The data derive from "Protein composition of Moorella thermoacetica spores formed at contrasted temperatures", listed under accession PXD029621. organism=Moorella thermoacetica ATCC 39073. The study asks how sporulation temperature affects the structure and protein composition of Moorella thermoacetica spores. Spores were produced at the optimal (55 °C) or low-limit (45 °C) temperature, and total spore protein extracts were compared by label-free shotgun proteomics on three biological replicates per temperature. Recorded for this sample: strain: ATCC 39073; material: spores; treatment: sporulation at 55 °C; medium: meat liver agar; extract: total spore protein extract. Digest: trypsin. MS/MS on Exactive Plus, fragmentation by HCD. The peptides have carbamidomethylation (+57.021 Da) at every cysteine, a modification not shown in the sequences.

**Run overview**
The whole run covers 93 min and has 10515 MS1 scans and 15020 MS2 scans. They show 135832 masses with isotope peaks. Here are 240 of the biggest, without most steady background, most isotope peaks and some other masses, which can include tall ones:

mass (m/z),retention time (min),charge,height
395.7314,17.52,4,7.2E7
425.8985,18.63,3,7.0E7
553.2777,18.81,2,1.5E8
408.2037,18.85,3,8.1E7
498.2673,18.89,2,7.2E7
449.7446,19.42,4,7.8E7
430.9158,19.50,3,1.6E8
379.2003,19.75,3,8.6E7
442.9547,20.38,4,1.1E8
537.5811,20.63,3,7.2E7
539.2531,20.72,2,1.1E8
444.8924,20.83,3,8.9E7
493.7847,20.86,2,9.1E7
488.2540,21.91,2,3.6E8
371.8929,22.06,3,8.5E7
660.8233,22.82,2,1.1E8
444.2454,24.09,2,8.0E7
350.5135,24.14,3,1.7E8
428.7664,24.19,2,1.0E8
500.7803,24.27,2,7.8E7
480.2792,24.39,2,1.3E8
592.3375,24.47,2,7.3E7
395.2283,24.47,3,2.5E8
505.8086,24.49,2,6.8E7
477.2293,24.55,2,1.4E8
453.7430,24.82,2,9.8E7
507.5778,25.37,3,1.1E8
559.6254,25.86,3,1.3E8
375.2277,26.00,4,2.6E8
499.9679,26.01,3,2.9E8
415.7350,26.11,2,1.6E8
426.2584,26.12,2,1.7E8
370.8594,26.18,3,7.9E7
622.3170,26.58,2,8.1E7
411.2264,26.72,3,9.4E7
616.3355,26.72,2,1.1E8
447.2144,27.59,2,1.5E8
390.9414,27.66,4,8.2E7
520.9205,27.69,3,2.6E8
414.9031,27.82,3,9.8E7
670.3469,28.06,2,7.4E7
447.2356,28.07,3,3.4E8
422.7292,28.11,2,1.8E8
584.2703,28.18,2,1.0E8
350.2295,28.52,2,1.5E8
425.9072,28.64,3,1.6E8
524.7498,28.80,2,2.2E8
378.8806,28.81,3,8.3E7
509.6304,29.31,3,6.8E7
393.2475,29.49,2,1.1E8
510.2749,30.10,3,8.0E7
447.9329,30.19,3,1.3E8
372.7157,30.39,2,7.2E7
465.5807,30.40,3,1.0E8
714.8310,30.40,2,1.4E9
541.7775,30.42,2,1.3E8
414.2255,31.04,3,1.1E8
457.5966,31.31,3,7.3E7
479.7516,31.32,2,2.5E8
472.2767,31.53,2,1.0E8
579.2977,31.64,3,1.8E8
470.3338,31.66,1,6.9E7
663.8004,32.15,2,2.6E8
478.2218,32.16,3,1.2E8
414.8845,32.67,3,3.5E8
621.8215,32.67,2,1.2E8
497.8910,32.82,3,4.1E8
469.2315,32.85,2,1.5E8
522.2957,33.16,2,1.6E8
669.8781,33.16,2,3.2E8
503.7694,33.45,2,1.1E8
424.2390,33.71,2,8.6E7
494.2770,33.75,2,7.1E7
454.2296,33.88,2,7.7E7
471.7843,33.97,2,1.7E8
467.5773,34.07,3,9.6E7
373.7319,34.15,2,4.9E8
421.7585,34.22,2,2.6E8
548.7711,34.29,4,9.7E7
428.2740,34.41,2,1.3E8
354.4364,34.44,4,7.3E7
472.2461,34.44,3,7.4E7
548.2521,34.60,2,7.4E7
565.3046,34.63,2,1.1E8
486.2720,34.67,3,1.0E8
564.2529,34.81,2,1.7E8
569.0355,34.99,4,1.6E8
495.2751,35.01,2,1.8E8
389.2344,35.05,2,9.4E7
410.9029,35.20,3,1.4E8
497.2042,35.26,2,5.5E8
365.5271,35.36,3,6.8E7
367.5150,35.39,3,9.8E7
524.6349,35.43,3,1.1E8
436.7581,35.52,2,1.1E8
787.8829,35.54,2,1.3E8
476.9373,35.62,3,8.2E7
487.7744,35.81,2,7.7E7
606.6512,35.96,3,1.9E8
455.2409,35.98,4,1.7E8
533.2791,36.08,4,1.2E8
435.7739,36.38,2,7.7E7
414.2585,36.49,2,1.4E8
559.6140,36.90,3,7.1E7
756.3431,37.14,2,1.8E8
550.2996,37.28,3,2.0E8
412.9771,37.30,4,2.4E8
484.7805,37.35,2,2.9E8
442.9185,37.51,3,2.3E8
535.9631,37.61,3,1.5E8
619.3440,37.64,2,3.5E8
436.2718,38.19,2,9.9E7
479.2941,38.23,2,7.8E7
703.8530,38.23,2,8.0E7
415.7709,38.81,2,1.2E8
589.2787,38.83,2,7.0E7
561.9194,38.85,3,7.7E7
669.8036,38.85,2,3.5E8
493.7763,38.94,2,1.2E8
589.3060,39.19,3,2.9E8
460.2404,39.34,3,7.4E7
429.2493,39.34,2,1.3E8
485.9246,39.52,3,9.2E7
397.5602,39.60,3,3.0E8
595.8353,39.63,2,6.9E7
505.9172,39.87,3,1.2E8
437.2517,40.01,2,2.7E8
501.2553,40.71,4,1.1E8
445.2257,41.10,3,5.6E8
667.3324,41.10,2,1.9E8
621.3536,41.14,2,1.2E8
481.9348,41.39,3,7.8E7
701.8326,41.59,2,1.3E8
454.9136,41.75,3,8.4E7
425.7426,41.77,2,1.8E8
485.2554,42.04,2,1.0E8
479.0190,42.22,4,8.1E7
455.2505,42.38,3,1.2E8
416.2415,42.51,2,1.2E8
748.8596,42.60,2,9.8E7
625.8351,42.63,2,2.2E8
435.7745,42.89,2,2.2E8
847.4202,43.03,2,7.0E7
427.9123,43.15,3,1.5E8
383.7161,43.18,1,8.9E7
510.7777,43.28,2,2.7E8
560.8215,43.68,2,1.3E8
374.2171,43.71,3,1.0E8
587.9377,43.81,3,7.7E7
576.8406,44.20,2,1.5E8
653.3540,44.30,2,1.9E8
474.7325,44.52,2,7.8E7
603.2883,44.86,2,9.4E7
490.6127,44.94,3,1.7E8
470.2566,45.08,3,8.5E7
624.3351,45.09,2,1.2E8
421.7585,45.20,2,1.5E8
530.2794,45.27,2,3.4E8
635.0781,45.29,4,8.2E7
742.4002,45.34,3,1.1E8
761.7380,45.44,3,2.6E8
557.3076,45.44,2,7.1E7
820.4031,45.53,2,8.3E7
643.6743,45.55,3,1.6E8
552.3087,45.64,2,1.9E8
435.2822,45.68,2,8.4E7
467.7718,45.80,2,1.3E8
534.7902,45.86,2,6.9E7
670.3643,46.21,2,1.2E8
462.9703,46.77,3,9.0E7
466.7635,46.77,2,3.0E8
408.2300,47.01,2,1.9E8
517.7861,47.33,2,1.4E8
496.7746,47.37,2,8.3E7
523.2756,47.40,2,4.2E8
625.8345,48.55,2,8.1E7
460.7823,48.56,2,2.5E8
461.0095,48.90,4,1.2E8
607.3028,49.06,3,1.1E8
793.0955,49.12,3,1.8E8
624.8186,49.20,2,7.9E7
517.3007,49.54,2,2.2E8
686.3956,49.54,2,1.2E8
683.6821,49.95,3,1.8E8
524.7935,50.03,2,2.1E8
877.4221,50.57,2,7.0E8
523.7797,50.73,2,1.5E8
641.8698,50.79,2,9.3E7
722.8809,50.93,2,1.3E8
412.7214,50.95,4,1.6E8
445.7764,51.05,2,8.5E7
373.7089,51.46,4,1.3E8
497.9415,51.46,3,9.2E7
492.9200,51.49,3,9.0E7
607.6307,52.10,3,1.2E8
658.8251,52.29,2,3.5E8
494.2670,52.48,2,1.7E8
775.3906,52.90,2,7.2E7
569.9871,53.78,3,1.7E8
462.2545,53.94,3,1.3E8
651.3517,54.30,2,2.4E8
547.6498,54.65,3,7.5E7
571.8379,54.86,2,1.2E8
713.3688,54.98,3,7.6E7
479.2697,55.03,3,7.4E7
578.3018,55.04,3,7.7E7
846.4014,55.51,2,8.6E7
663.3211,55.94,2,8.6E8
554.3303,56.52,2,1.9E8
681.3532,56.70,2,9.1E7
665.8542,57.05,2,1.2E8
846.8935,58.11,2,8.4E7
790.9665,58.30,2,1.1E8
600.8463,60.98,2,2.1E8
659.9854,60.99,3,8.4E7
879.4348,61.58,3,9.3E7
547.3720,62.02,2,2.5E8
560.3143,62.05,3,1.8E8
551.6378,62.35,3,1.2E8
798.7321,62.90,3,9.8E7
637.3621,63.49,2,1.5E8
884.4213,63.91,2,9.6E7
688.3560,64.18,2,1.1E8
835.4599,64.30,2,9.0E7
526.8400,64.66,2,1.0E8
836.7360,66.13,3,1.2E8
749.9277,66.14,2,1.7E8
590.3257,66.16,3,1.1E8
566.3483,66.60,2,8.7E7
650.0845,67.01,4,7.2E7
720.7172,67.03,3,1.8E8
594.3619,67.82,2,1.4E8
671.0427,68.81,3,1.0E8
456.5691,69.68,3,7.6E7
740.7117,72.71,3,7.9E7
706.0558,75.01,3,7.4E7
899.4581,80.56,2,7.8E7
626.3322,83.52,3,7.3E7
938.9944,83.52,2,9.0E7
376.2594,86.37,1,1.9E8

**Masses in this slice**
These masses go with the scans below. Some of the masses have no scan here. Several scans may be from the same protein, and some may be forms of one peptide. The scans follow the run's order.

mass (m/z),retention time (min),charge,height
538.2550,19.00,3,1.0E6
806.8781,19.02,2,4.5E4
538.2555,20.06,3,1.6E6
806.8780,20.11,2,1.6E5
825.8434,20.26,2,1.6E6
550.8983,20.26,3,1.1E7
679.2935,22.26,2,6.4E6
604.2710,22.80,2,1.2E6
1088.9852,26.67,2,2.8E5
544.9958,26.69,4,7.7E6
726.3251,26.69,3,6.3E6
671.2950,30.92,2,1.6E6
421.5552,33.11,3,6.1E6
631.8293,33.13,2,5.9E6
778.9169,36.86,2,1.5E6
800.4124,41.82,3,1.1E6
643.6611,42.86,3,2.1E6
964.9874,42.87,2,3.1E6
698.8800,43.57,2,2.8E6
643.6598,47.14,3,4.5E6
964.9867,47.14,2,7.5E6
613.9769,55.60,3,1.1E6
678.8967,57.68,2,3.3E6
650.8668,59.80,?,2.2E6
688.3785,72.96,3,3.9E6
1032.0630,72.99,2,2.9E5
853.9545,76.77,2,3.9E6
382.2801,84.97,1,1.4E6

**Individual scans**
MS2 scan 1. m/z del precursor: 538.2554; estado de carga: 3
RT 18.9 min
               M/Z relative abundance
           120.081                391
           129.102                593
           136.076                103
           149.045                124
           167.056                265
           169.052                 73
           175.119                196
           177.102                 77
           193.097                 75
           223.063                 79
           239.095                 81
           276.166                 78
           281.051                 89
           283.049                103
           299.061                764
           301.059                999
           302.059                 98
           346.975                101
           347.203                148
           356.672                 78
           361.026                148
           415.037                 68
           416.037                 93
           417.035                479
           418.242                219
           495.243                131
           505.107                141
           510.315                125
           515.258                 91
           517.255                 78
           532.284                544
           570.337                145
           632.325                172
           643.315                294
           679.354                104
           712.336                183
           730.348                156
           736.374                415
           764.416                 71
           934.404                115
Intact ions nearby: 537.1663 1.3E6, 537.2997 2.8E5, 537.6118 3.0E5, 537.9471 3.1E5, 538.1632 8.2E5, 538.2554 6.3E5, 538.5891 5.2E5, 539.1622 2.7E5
Interpreted peaks:
mz,ion
175.119,y1 +R
276.166,y2 +T
347.203,y3 +A
418.242,y4 +A
532.284,y5 +N
679.354,y6 +F
736.374,y7 +G
643.315,b6
730.348,b7 +S
934.404,b9 +M(ox)G
515.258,y5-NH3
120.081,b2-NH3^2
712.336,b7-H2O
356.672,b7-H2O^2
Interpretation: VRQSGDSM(ox)GFNAATR (almost certain, 99%)
Protein: Chaperonin GroEL 2 (groEL2, Q2RGL8)

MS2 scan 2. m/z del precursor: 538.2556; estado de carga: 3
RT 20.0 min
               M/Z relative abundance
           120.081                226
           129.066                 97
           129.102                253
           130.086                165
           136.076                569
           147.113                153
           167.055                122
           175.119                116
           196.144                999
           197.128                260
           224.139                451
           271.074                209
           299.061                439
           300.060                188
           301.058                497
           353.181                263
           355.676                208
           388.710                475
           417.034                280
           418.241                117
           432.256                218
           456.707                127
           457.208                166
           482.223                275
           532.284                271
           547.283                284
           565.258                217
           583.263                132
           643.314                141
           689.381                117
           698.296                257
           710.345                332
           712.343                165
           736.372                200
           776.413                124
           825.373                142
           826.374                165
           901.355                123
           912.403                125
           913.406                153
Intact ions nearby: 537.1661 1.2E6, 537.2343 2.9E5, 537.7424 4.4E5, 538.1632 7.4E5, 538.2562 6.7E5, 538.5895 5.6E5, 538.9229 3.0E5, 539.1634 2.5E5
Same precursor as scan 1. Recurring here: scan 1's b6, y1, y4, y5 and y7.
Interpreted peaks:
mz,ion
175.119,y1 +R
418.241,y4 +AAT
532.284,y5 +N
736.372,y7 +GF
643.314,b6
120.081,b2-NH3^2
712.343,b7-H2O
Interpretation: VRQSGDSM(ox)GFNAATR (highly likely, 90%)
Protein: Chaperonin GroEL 2 (groEL2, Q2RGL8)

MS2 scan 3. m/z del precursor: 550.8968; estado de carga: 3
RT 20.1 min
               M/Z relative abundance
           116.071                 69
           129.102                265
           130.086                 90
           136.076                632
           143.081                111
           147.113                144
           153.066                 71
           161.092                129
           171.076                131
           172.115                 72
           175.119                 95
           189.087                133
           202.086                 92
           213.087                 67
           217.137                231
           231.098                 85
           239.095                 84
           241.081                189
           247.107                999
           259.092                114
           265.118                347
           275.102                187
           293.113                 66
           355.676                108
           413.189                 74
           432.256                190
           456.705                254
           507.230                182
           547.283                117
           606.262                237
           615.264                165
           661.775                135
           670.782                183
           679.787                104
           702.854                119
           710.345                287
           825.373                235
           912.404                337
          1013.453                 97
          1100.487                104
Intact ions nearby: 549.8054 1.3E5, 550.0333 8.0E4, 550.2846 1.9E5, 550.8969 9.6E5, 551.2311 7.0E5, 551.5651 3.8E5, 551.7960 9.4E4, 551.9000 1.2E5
Interpreted peaks:
mz,ion
147.113,y1 +K
432.256,y3 +RE
547.283,y4 +D
710.345,y5 +Y
355.676,y5^2
825.373,y6 +D
413.189,y6^2
912.404,y7 +S
456.705,y7^2
1013.453,y8 +T
507.230,y8^2
1100.487,y9 +S
615.264,y10^2 +E
679.787,y11^2 +E
293.113,b2 +EY
129.102,y1-H2O
130.086,y1-NH3
606.262,y10-H2O^2
670.782,y11-H2O^2
275.102,b2-H2O
265.118,a2
161.092,int(ST-CO)
171.076,int(ST-H2O)
189.087,int(ST)
231.098,int(EE-CO)
241.081,int(EE-H2O)
259.092,int(EE)
136.076,Imm-Y
Interpretation: EYEESTSDYDREK (almost certain, 99%)
Protein: Chaperonin GroEL 2 (groEL2, Q2RGL8)

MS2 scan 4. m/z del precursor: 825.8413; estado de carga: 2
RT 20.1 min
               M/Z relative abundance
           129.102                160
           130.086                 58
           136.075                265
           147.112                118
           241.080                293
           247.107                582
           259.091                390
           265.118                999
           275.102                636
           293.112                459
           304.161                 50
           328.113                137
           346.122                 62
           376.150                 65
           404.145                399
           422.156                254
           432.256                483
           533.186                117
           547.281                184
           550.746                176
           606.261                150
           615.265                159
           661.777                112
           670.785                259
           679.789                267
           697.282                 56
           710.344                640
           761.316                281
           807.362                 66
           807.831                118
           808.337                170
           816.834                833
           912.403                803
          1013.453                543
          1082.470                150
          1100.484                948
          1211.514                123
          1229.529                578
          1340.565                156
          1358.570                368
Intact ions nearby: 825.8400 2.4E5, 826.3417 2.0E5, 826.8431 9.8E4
The same neutral mass as scan 3, at another charge and at about the same time. Shared peaks include scan 3's y3, y4, y5, y7, y8, y9, y10^2 and y11^2.
Interpreted peaks:
mz,ion
147.112,y1 +K
432.256,y3 +RE
547.281,y4 +D
710.344,y5 +Y
912.403,y7 +SD
1013.453,y8 +T
1100.484,y9 +S
550.746,y9^2
1229.529,y10 +E
615.265,y10^2
1358.570,y11 +E
679.789,y11^2
761.316,y12^2 +Y
293.112,b2 +EY
422.156,b3 +E
129.102,y1-H2O
130.086,y1-NH3
807.362,y6-H2O
808.337,y6-NH3
1082.470,y9-H2O
1211.514,y10-H2O
606.261,y10-H2O^2
1340.565,y11-H2O
670.785,y11-H2O^2
275.102,b2-H2O
404.145,b3-H2O
533.186,b4-H2O
265.118,a2
816.834,parent-H2O^2
241.080,int(EE-H2O)
259.091,int(EE)
328.113,int(EES-H2O)
346.122,int(EES)
136.075,Imm-Y
Interpretation: EYEESTSDYDREK (almost certain, 99%)
Protein: Chaperonin GroEL 2 (groEL2, Q2RGL8)

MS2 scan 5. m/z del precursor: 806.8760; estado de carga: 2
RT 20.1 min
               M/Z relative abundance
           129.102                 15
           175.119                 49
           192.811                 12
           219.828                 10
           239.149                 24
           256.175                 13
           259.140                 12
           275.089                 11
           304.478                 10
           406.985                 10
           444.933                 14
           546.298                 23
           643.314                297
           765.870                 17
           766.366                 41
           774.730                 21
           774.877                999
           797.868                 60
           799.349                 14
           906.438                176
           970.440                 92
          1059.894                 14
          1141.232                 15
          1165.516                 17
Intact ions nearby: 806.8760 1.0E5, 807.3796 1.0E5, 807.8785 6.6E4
Interpreted peaks:
mz,ion
175.119,y1 +R
970.440,y9
256.175,b2 +VR
643.314,b6
259.140,y2-NH3
906.438,y9-CH4SO
1165.516,y12-CH4SO
239.149,b2-NH3
774.877,parent-CH4SO^2
797.868,parent-H2O^2
Interpretation: VRQSGDSM(ox)GFNAATR (about even, 60%)
Protein: Chaperonin GroEL 2 (groEL2, Q2RGL8), if the peptide is right

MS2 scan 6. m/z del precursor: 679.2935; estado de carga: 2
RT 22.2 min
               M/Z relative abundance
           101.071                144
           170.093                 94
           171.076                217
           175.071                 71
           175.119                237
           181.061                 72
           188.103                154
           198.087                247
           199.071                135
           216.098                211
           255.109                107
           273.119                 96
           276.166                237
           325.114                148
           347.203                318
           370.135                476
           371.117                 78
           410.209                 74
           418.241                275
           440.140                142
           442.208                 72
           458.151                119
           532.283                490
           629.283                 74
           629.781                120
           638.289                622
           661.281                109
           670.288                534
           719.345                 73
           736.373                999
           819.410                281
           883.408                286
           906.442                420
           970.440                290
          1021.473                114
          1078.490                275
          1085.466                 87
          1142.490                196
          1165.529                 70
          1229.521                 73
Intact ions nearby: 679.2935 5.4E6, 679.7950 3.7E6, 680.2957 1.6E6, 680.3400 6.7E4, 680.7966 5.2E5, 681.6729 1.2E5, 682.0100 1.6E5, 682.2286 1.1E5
Compared with scan 1, the neutral mass is about 255.17 Da lighter. Shared peaks include that scan's y1, y2, y3, y4, y5 and y7.
Interpreted peaks:
mz,ion
175.119,y1 +R
276.166,y2 +T
347.203,y3 +A
418.241,y4 +A
532.283,y5 +N
736.373,y7 +GF
883.408,y8 +M(ox)
442.208,y8^2
970.440,y9 +S
1085.466,y10 +D
1142.490,y11 +G
1229.521,y12 +S
216.098,b2 +QS
273.119,b3 +G
719.345,y7-NH3
819.410,y8-CH4SO
410.209,y8-CH4SO^2
906.442,y9-CH4SO
1021.473,y10-CH4SO
1078.490,y11-CH4SO
1165.529,y12-CH4SO
198.087,b2-H2O
199.071,b2-NH3
255.109,b3-H2O
370.135,b4-H2O
371.117,b4-NH3
458.151,b5-NH3
101.071,a1
188.103,a2
670.288,parent-H2O^2
Interpretation: QSGDSM(ox)GFNAATR (almost certain, 99%)
Protein: Chaperonin GroEL 2 (groEL2, Q2RGL8)

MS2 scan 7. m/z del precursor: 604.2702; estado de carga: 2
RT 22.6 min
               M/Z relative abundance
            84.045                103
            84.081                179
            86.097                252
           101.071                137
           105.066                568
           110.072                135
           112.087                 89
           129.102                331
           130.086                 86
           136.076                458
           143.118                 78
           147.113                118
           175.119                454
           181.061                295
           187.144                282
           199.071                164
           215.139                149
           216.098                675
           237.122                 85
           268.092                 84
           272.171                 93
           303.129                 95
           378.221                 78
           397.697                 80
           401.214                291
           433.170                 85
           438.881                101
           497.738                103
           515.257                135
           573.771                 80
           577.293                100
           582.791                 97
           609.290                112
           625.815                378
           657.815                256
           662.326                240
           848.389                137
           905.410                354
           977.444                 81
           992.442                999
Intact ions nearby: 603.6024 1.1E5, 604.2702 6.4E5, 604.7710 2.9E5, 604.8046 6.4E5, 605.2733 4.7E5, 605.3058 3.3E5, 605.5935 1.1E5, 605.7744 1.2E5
Interpreted peaks:
mz,ion
175.119,y1 +R
401.214,y3 +PE
515.257,y4 +N
662.326,y5 +F
848.389,y7 +GE
905.410,y8 +G
992.442,y9 +S
216.098,b2 +SQ
303.129,b3 +S
199.071,b2-NH3
84.045,Imm-E-H2O
101.071,Imm-Q
112.087,Imm-R-NH3
Interpretation: SQSGGEFNPER (almost certain, 99%)
Protein: Pilus-associated protein pilM (Moth_1545, Q2RI85)

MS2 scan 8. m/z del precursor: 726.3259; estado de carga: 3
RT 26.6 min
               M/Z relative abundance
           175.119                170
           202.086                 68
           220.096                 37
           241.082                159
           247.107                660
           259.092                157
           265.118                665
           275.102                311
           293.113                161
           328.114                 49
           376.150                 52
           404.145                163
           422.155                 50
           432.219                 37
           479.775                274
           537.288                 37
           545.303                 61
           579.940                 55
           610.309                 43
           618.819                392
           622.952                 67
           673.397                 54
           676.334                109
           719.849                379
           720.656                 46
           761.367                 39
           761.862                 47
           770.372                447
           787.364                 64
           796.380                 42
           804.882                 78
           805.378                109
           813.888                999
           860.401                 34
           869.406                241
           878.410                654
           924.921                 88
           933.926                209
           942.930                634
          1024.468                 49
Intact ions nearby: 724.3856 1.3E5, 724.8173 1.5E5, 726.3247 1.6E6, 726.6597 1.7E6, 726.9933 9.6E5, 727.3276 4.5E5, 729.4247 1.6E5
Compared with scan 3, this peptide measures about 526.29 Da heavier. Recurring here: scan 3's b2. Moved by the same mass, divided by the ion's charge: scan 3's y1 to 673.397 (y5 here), y5^2 to 618.819 (y9^2 here), y6^2 to 676.334 (y10^2 here), y7^2 to 719.849 (y11^2 here), y8^2 to 770.372 (y12^2 here).
Interpreted peaks:
mz,ion
175.119,y1 +R
432.219,y3 +QE
545.303,y4 +L
673.397,y5 +K
479.775,y7^2 +RE
537.288,y8^2 +D
618.819,y9^2 +Y
676.334,y10^2 +D
719.849,y11^2 +S
770.372,y12^2 +T
813.888,y13^2 +S
878.410,y14^2 +E
942.930,y15^2 +E
1024.468,y16^2 +Y
293.113,b2 +EY
422.155,b3 +E
610.309,y9-NH3^2
761.367,y12-H2O^2
761.862,y12-NH3^2
804.882,y13-H2O^2
805.378,y13-NH3^2
869.406,y14-H2O^2
933.926,y15-H2O^2
275.102,b2-H2O
404.145,b3-H2O
265.118,a2
720.656,parent-NH3^3
241.082,int(EE-H2O)
259.092,int(EE)
Interpretation: EYEESTSDYDREKLQER (almost certain, 99%)
Protein: Chaperonin GroEL 2 (groEL2, Q2RGL8)

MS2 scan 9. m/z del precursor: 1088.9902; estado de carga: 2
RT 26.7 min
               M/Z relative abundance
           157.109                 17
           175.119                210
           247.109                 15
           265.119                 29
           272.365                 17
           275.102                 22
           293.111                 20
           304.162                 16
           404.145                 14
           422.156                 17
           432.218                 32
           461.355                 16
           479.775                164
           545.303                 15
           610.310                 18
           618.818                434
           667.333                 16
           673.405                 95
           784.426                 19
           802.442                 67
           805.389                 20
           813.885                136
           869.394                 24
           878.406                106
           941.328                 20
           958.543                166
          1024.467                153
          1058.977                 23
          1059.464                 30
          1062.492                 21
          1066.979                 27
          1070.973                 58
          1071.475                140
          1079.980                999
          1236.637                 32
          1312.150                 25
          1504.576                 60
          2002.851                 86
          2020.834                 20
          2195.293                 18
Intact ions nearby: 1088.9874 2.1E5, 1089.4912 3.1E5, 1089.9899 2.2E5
The same neutral mass as scan 8, at another charge and at about the same time. Recurring here: scan 8's y1, y3, y4, y5, y9^2, y13^2, y14^2 and y16^2.
Interpreted peaks:
mz,ion
175.119,y1 +R
304.162,y2 +E
432.218,y3 +Q
545.303,y4 +L
673.405,y5 +K
802.442,y6 +E
958.543,y7 +R
1236.637,y9 +YD
618.818,y9^2
813.885,y13^2
878.406,y14^2 +E
1024.467,y16^2 +YE
293.111,b2 +EY
422.156,b3 +E
941.328,b8
1504.576,b12
2002.851,b16
157.109,y1-H2O
784.426,y6-H2O
610.310,y9-NH3^2
667.333,y10-H2O^2
805.389,y13-NH3^2
869.394,y14-H2O^2
275.102,b2-H2O
404.145,b3-H2O
265.119,a2
1079.980,parent-H2O^2
Interpretation: EYEESTSDYDREKLQER (almost certain, 99%)
Protein: Chaperonin GroEL 2 (groEL2, Q2RGL8)

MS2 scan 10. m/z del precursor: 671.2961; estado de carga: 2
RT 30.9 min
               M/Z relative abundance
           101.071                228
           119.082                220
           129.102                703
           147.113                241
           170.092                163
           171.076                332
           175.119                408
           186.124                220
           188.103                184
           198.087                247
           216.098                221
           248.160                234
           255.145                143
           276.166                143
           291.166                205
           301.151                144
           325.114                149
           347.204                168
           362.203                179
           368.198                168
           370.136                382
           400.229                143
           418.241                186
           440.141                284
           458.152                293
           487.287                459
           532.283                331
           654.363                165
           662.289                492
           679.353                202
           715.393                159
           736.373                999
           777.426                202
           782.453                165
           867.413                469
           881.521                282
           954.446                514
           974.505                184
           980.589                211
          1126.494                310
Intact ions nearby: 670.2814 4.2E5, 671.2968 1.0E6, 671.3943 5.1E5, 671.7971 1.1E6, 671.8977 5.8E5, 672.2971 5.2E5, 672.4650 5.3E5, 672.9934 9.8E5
Relative to scan 6, this peptide measures about 15.99 Da lighter. The peaks in common include scan 6's b2, y1, y2, y3, y4, y5 and y7. Moved by the same mass: that scan's y8 to 867.413, y9 to 954.446, y11 to 1126.494.
Interpreted peaks:
mz,ion
175.119,y1 +R
276.166,y2 +T
347.204,y3 +A
418.241,y4 +A
532.283,y5 +N
679.353,y6 +F
736.373,y7 +G
867.413,y8 +M
954.446,y9 +S
1126.494,y11 +GD
216.098,b2 +QS
400.229,y4-H2O
198.087,b2-H2O
370.136,b4-H2O
458.152,b5-NH3
101.071,a1
188.103,a2
662.289,parent-H2O^2
Interpretation: QSGDSMGFNAATR (almost certain, 99%)
Protein: Chaperonin GroEL 2 (groEL2, Q2RGL8)
Probable second peptide in the scan: GKDYYEVPVSGK (2+), giving y1 147.113, b2 186.124, y3 291.166, b3 301.151, y5 487.287, y7 715.393

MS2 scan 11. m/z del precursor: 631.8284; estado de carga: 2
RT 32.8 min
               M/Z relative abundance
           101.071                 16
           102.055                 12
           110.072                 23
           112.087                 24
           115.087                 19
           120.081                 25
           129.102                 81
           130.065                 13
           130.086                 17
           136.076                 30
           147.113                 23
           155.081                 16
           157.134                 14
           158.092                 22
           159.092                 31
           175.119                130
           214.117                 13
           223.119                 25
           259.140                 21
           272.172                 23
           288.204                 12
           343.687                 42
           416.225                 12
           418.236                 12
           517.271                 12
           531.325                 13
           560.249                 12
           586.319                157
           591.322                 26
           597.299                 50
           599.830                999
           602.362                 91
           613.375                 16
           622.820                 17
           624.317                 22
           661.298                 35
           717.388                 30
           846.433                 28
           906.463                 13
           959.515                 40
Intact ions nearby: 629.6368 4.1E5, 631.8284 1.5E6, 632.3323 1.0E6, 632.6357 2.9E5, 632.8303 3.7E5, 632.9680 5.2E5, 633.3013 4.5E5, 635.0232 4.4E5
Interpreted peaks:
mz,ion
175.119,y1 +R
418.236,y4 +AAT
531.325,y5 +L
602.362,y6 +A
717.388,y7 +D
846.433,y8 +E
959.515,y9 +I
661.298,b5
158.092,y1-NH3
259.140,y2-NH3
597.299,b5-CH4SO
599.830,parent-CH4SO^2
622.820,parent-H2O^2
102.055,Imm-E
112.087,Imm-R-NH3
Interpretation: M(ox)RIEDALAATR (almost certain, 99%)
Protein: Chaperonin GroEL 2 (groEL2, Q2RGL8)

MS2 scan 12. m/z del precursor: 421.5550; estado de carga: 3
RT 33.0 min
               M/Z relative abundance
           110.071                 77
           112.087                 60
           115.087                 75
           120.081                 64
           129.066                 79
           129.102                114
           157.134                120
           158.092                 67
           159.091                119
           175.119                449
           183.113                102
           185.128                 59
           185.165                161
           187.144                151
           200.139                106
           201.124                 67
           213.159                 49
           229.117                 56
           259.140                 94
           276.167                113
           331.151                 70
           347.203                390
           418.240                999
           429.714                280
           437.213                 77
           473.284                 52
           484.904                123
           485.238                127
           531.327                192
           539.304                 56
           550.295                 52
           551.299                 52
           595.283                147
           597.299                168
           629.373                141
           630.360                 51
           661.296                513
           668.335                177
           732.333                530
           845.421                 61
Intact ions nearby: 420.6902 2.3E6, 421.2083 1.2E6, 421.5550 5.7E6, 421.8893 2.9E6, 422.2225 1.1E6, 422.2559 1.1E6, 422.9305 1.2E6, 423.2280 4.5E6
Same neutral mass as scan 11, in a different charge state and at about the same time. Shared peaks include that scan's b5, y1, y4 and y5.
Interpreted peaks:
mz,ion
175.119,y1 +R
276.167,y2 +T
347.203,y3 +A
418.240,y4 +A
531.327,y5 +L
661.296,b5
331.151,b5^2
732.333,b6 +A
845.421,b7 +L
158.092,y1-NH3
259.140,y2-NH3
597.299,b5-CH4SO
668.335,b6-CH4SO
157.134,int(AL-CO)
185.128,int(AL)
112.087,Imm-R-NH3
Interpretation: M(ox)RIEDALAATR (almost certain, 99%)
Protein: Chaperonin GroEL 2 (groEL2, Q2RGL8)

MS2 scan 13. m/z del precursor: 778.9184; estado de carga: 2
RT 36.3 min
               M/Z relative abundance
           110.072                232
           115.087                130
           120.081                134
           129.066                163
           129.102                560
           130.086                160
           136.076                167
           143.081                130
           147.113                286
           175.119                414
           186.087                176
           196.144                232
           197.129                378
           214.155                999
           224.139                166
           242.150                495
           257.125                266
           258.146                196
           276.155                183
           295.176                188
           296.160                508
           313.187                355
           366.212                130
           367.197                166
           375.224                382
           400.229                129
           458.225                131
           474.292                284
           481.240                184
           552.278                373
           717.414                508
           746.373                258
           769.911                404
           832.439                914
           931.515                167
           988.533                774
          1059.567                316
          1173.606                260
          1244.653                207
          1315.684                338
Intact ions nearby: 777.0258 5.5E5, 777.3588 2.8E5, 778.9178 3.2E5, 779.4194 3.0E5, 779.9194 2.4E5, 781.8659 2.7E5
Interpreted peaks:
mz,ion
147.113,y1 +K
276.155,y2 +E
375.224,y3 +V
474.292,y4 +V
717.414,y7 +GSV
832.439,y8 +D
931.515,y9 +V
988.533,y10 +G
1059.567,y11 +A
1173.606,y12 +N
1244.653,y13 +A
1315.684,y14 +A
242.150,b2 +QI
313.187,b3 +A
129.102,y1-H2O
130.086,y1-NH3
258.146,y2-H2O
224.139,b2-H2O
295.176,b3-H2O
296.160,b3-NH3
366.212,b4-H2O
367.197,b4-NH3
481.240,b5-NH3
552.278,b6-NH3
214.155,a2
769.911,parent-H2O^2
115.087,int(AA-CO)
129.066,int(AG)
143.081,int(AA)
186.087,int(AN)
257.125,int(AAN)
Interpretation: QIAANAGVDGSVVVEK (almost certain, 99%)
Protein: Chaperonin GroEL 2 (groEL2, Q2RGL8)

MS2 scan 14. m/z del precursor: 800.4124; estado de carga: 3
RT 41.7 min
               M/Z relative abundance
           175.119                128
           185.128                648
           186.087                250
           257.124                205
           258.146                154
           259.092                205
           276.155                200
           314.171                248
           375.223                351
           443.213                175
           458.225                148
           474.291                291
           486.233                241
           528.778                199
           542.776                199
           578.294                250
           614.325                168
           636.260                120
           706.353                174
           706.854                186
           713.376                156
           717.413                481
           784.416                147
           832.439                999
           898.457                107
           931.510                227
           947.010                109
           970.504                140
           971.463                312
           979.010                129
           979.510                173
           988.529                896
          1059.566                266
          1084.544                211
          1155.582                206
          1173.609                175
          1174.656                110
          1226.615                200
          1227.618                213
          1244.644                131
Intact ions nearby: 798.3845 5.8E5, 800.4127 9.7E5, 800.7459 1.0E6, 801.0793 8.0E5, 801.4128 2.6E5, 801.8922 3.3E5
Compared with scan 13, the neutral mass is about 842.39 Da heavier. Shared peaks include scan 13's y4, y7, y8, y9, y10, y11, y12 and y13. Moved by the same mass: scan 13's b2 to 1084.544 (b9 here), b3 to 1155.582 (b10 here).
Interpreted peaks:
mz,ion
276.155,y2 +EK
375.223,y3 +V
474.291,y4 +V
717.413,y7 +GSV
832.439,y8 +D
931.510,y9 +V
988.529,y10 +G
1059.566,y11 +A
1173.609,y12 +N
1244.644,y13 +A
979.010,y19^2
185.128,b2 +AL
314.171,b3 +E
443.213,b4 +E
971.463,b8
486.233,b8^2
1084.544,b9 +I
542.776,b9^2
1155.582,b10 +A
578.294,b10^2
1226.615,b11 +A
706.353,b13^2 +NA
258.146,y2-H2O
1227.618,y13-NH3
947.010,y19-CH4SO^2
186.087,int(AN)
257.124,int(AAN)
259.092,int(EE)
713.376,int(PM(ox)RQIA)
706.854,b13^2 M+1
979.510,y19^2 M+1
Interpretation: ALEEPM(ox)RQIAANAGVDGSVVVEK (almost certain, 99%)
Protein: Chaperonin GroEL 2 (groEL2, Q2RGL8)

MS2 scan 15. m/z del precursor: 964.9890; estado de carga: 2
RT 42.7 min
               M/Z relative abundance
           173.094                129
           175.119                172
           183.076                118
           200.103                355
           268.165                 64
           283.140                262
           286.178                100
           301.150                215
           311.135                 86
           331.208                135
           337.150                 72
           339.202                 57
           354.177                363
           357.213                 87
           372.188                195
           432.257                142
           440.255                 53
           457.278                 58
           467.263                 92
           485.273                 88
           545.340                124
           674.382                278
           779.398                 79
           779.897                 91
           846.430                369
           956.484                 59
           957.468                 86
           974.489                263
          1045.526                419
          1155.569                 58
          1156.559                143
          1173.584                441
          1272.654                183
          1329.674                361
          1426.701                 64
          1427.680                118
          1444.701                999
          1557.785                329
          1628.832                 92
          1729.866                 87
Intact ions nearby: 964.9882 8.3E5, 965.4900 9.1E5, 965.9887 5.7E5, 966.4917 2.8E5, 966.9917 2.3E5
Interpreted peaks:
mz,ion
175.119,y1 +R
331.208,y3 +GV
432.257,y4 +T
545.340,y5 +L
674.382,y6 +E
846.430,y8 +GD
974.489,y9 +Q
1045.526,y10 +A
1173.584,y11 +Q
1272.654,y12 +V
1329.674,y13 +G
1444.701,y14 +D
1557.785,y15 +L
779.398,y15^2
1628.832,y16 +A
1729.866,y17 +T
200.103,b2 +AQ
301.150,b3 +T
372.188,b4 +A
485.273,b5 +L
957.468,y9-NH3
1155.569,y11-H2O
1156.559,y11-NH3
1426.701,y14-H2O
1427.680,y14-NH3
183.076,b2-NH3
283.140,b3-H2O
354.177,b4-H2O
467.263,b5-H2O
457.278,a5
268.165,int(TAL-H2O)
286.178,int(TAL)
779.897,y15^2 M+1
Interpretation: AQTALDGVQAQGDELTGVR (almost certain, 99%)
Protein: Chaperonin GroEL 2 (groEL2, Q2RGL8)

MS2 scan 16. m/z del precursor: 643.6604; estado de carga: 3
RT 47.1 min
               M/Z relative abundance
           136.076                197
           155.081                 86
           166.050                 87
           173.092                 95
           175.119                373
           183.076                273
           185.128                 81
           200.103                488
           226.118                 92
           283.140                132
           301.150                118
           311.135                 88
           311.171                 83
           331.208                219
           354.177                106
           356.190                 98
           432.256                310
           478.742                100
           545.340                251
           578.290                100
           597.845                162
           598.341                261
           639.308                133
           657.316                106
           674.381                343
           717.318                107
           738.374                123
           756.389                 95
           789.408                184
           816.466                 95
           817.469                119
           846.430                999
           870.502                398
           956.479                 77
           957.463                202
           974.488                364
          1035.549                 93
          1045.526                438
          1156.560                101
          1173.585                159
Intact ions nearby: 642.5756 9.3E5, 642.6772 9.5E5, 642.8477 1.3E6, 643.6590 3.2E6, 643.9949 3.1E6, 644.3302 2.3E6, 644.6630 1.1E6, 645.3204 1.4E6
The same neutral mass as scan 15, at another charge, but 4 min later. The peaks in common include scan 15's y3, y4, y5, y6, y8, y9, y10 and y11.
Interpreted peaks:
mz,ion
175.119,y1 +R
331.208,y3 +GV
432.256,y4 +T
545.340,y5 +L
674.381,y6 +E
789.408,y7 +D
846.430,y8 +G
974.488,y9 +Q
1045.526,y10 +A
1173.585,y11 +Q
200.103,b2 +AQ
301.150,b3 +T
657.316,b7
756.389,b8 +V
956.479,y9-H2O
957.463,y9-NH3
478.742,y9-H2O^2
1156.560,y11-NH3
578.290,y11-H2O^2
183.076,b2-NH3
283.140,b3-H2O
354.177,b4-H2O
639.308,b7-H2O
738.374,b8-H2O
155.081,int(TA-H2O)
173.092,int(TA)
185.128,int(AL)
356.190,int(GVQA)
Interpretation: AQTALDGVQAQGDELTGVR (almost certain, 99%)
Protein: Chaperonin GroEL 2 (groEL2, Q2RGL8)

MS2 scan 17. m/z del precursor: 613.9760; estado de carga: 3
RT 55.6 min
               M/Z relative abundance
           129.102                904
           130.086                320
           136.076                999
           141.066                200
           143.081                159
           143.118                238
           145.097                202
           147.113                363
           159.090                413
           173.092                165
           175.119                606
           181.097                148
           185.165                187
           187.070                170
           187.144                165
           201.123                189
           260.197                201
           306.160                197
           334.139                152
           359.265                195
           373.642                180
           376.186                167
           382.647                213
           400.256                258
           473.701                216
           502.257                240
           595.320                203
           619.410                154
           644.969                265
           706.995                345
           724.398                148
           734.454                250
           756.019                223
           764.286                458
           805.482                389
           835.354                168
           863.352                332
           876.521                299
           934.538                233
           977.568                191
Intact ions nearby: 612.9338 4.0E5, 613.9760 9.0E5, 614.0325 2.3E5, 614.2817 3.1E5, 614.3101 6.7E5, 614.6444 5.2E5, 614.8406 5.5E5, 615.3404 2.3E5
Interpreted peaks:
mz,ion
147.113,y1 +K
260.197,y2 +I
359.265,y3 +V
619.410,y5 +FI
734.454,y6 +D
805.482,y7 +A
876.521,y8 +A
977.568,y9 +T
764.286,b6
382.647,b6^2
863.352,b7 +V
129.102,y1-H2O
130.086,y1-NH3
373.642,b6-H2O^2
473.701,b8-H2O^2
334.139,int(ADF)
376.186,int(DFI)
Interpretation: M(ox)EDRESVTAADFIVIK (almost certain, 99%)
Protein: Transcription attenuation protein MtrB (Moth_1870, Q2RHB9)

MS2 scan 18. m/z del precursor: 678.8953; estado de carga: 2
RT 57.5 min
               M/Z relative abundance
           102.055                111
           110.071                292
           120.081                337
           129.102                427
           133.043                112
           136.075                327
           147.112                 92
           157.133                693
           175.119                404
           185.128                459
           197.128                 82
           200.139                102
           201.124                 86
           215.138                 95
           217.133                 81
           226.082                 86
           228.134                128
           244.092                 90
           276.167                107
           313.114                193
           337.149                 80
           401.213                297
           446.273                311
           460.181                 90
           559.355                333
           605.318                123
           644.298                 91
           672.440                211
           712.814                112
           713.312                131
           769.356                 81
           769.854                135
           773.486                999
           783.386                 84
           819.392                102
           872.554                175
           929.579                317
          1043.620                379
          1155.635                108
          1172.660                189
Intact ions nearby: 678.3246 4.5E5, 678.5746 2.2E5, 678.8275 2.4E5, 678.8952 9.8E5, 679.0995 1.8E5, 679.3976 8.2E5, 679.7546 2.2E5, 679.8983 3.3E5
Interpreted peaks:
mz,ion
175.119,y1 +R
276.167,y2 +T
446.273,y4 +GL
559.355,y5 +I
672.440,y6 +I
773.486,y7 +T
872.554,y8 +V
929.579,y9 +G
1043.620,y10 +N
1172.660,y11 +E
185.128,b2 +AL
1155.635,y11-NH3
157.133,a2
197.128,int(TI-H2O)
201.124,int(VT)
215.138,int(TI)
226.082,int(EN-H2O)
244.092,int(EN)
102.055,Imm-E
Interpretation: ALENGVTIIGLTR (almost certain, 99%)
Protein: Transcription attenuation protein MtrB (Moth_1870, Q2RHB9)

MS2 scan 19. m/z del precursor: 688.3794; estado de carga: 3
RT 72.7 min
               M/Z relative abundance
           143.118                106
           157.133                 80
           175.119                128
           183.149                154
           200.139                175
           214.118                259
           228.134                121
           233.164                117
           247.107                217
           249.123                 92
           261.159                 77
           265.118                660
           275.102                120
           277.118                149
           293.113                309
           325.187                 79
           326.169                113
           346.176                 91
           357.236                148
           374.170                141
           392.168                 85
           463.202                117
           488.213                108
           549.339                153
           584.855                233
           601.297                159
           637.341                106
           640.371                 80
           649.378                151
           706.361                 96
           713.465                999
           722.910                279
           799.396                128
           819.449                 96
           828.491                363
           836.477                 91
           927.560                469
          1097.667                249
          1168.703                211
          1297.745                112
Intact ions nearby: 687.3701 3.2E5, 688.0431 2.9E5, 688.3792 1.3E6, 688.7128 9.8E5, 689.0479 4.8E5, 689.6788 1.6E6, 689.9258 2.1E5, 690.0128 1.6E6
Interpreted peaks:
mz,ion
175.119,y1 +R
713.465,y6
357.236,y6^2
828.491,y7 +D
927.560,y8 +V
1097.667,y10 +GI
549.339,y10^2
1168.703,y11 +A
584.855,y11^2
1297.745,y12 +E
649.378,y12^2
722.910,y13^2 +F
836.477,y15^2 +NL
293.113,b2 +EY
640.371,y12-H2O^2
275.102,b2-H2O
374.170,b3-H2O
488.213,b4-H2O
601.297,b5-H2O
265.118,a2
200.139,int(NL-CO)
214.118,int(VN)
228.134,int(NL)
233.164,int(LF-CO)
249.123,int(FE-CO)
261.159,int(LF)
277.118,int(FE)
326.169,int(DPL)
Interpretation: EYVNLFEAGIVDPLKVTR (almost certain, 99%)
Protein: Chaperonin GroEL 2 (groEL2, Q2RGL8)

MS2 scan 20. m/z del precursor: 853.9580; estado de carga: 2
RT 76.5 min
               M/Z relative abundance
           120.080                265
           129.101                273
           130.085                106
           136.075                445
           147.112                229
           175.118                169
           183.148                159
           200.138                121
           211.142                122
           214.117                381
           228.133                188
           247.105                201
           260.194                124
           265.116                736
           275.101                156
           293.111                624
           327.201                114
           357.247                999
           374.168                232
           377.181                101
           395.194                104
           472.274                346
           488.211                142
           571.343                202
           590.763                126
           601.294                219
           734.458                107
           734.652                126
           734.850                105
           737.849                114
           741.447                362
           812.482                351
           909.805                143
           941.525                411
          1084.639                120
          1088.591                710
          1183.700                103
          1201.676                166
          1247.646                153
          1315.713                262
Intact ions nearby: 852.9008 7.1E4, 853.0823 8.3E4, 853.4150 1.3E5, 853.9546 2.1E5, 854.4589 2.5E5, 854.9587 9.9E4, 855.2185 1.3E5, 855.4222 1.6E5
Compared with scan 19, the neutral mass is about 356.21 Da lighter. The peaks in common include scan 19's b2. Moved by the same mass: scan 19's y6 to 357.247 (y3 here), y7 to 472.274 (y4 here), y8 to 571.343 (y5 here), y10 to 741.447 (y7 here), y11 to 812.482 (y8 here).
Interpreted peaks:
mz,ion
147.112,y1 +K
260.194,y2 +L
357.247,y3 +P
472.274,y4 +D
571.343,y5 +V
741.447,y7 +GI
812.482,y8 +A
941.525,y9 +E
1088.591,y10 +F
1201.676,y11 +L
1315.713,y12 +N
293.111,b2 +EY
129.101,y1-H2O
130.085,y1-NH3
275.101,b2-H2O
374.168,b3-H2O
488.211,b4-H2O
601.294,b5-H2O
265.116,a2
183.148,int(PL-CO)
200.138,int(NL-CO)
211.142,int(PL)
214.117,int(VN)
228.133,int(NL)
327.201,int(VNL)
377.181,int(YVN)
120.080,Imm-F
136.075,Imm-Y
Interpretation: EYVNLFEAGIVDPLK (almost certain, 99%)
Protein: Chaperonin GroEL 2 (groEL2, Q2RGL8)

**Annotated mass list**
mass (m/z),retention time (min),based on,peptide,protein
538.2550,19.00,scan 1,VRQSGDSM(ox)GFNAATR,groEL2
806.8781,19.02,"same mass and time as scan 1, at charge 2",VRQSGDSM(ox)GFNAATR,groEL2
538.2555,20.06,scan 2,VRQSGDSM(ox)GFNAATR,groEL2
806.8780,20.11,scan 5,VRQSGDSM(ox)GFNAATR (uncertain),"groEL2, if the peptide is right"
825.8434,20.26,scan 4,EYEESTSDYDREK,groEL2
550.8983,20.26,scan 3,EYEESTSDYDREK,groEL2
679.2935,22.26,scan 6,QSGDSM(ox)GFNAATR,groEL2
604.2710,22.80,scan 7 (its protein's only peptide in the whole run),SQSGGEFNPER,Pilus-associated protein pilM (Q2RI85) (rests on one peptide)
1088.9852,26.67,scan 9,EYEESTSDYDREKLQER,groEL2
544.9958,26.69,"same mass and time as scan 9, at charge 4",EYEESTSDYDREKLQER,groEL2
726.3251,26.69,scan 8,EYEESTSDYDREKLQER,groEL2
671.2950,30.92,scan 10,QSGDSMGFNAATR,groEL2
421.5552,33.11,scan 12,M(ox)RIEDALAATR,groEL2
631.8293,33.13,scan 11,M(ox)RIEDALAATR,groEL2
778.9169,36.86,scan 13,QIAANAGVDGSVVVEK,groEL2
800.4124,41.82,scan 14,ALEEPM(ox)RQIAANAGVDGSVVVEK,groEL2
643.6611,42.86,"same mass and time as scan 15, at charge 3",AQTALDGVQAQGDELTGVR,groEL2
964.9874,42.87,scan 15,AQTALDGVQAQGDELTGVR,groEL2
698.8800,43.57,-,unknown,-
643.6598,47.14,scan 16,AQTALDGVQAQGDELTGVR,groEL2
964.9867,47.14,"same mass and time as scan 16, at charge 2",AQTALDGVQAQGDELTGVR,groEL2
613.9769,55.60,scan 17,M(ox)EDRESVTAADFIVIK,Transcription attenuation protein MtrB (Q2RHB9)
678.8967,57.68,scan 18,ALENGVTIIGLTR,Transcription attenuation protein MtrB (Q2RHB9)
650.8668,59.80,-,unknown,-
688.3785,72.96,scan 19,EYVNLFEAGIVDPLKVTR,groEL2
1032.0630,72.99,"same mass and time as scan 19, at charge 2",EYVNLFEAGIVDPLKVTR,groEL2
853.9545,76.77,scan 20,EYVNLFEAGIVDPLK,groEL2
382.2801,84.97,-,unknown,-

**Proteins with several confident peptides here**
- Scans 1, 2, 3, 4, 6, 8, 9, 10, 11, 12, 13, 14, 15, 16, 19 and 20: 10 peptides of Chaperonin GroEL 2 (groEL2, Q2RGL8). These scans cover residues 350-366, 392-402, 420-438 and 443-498 of its 536 residues. Scan 5 may belong here too.
- Scans 17 and 18: 2 peptides of Transcription attenuation protein MtrB (Moth_1870, Q2RHB9). These scans cover residues 1-29 of its 77 residues.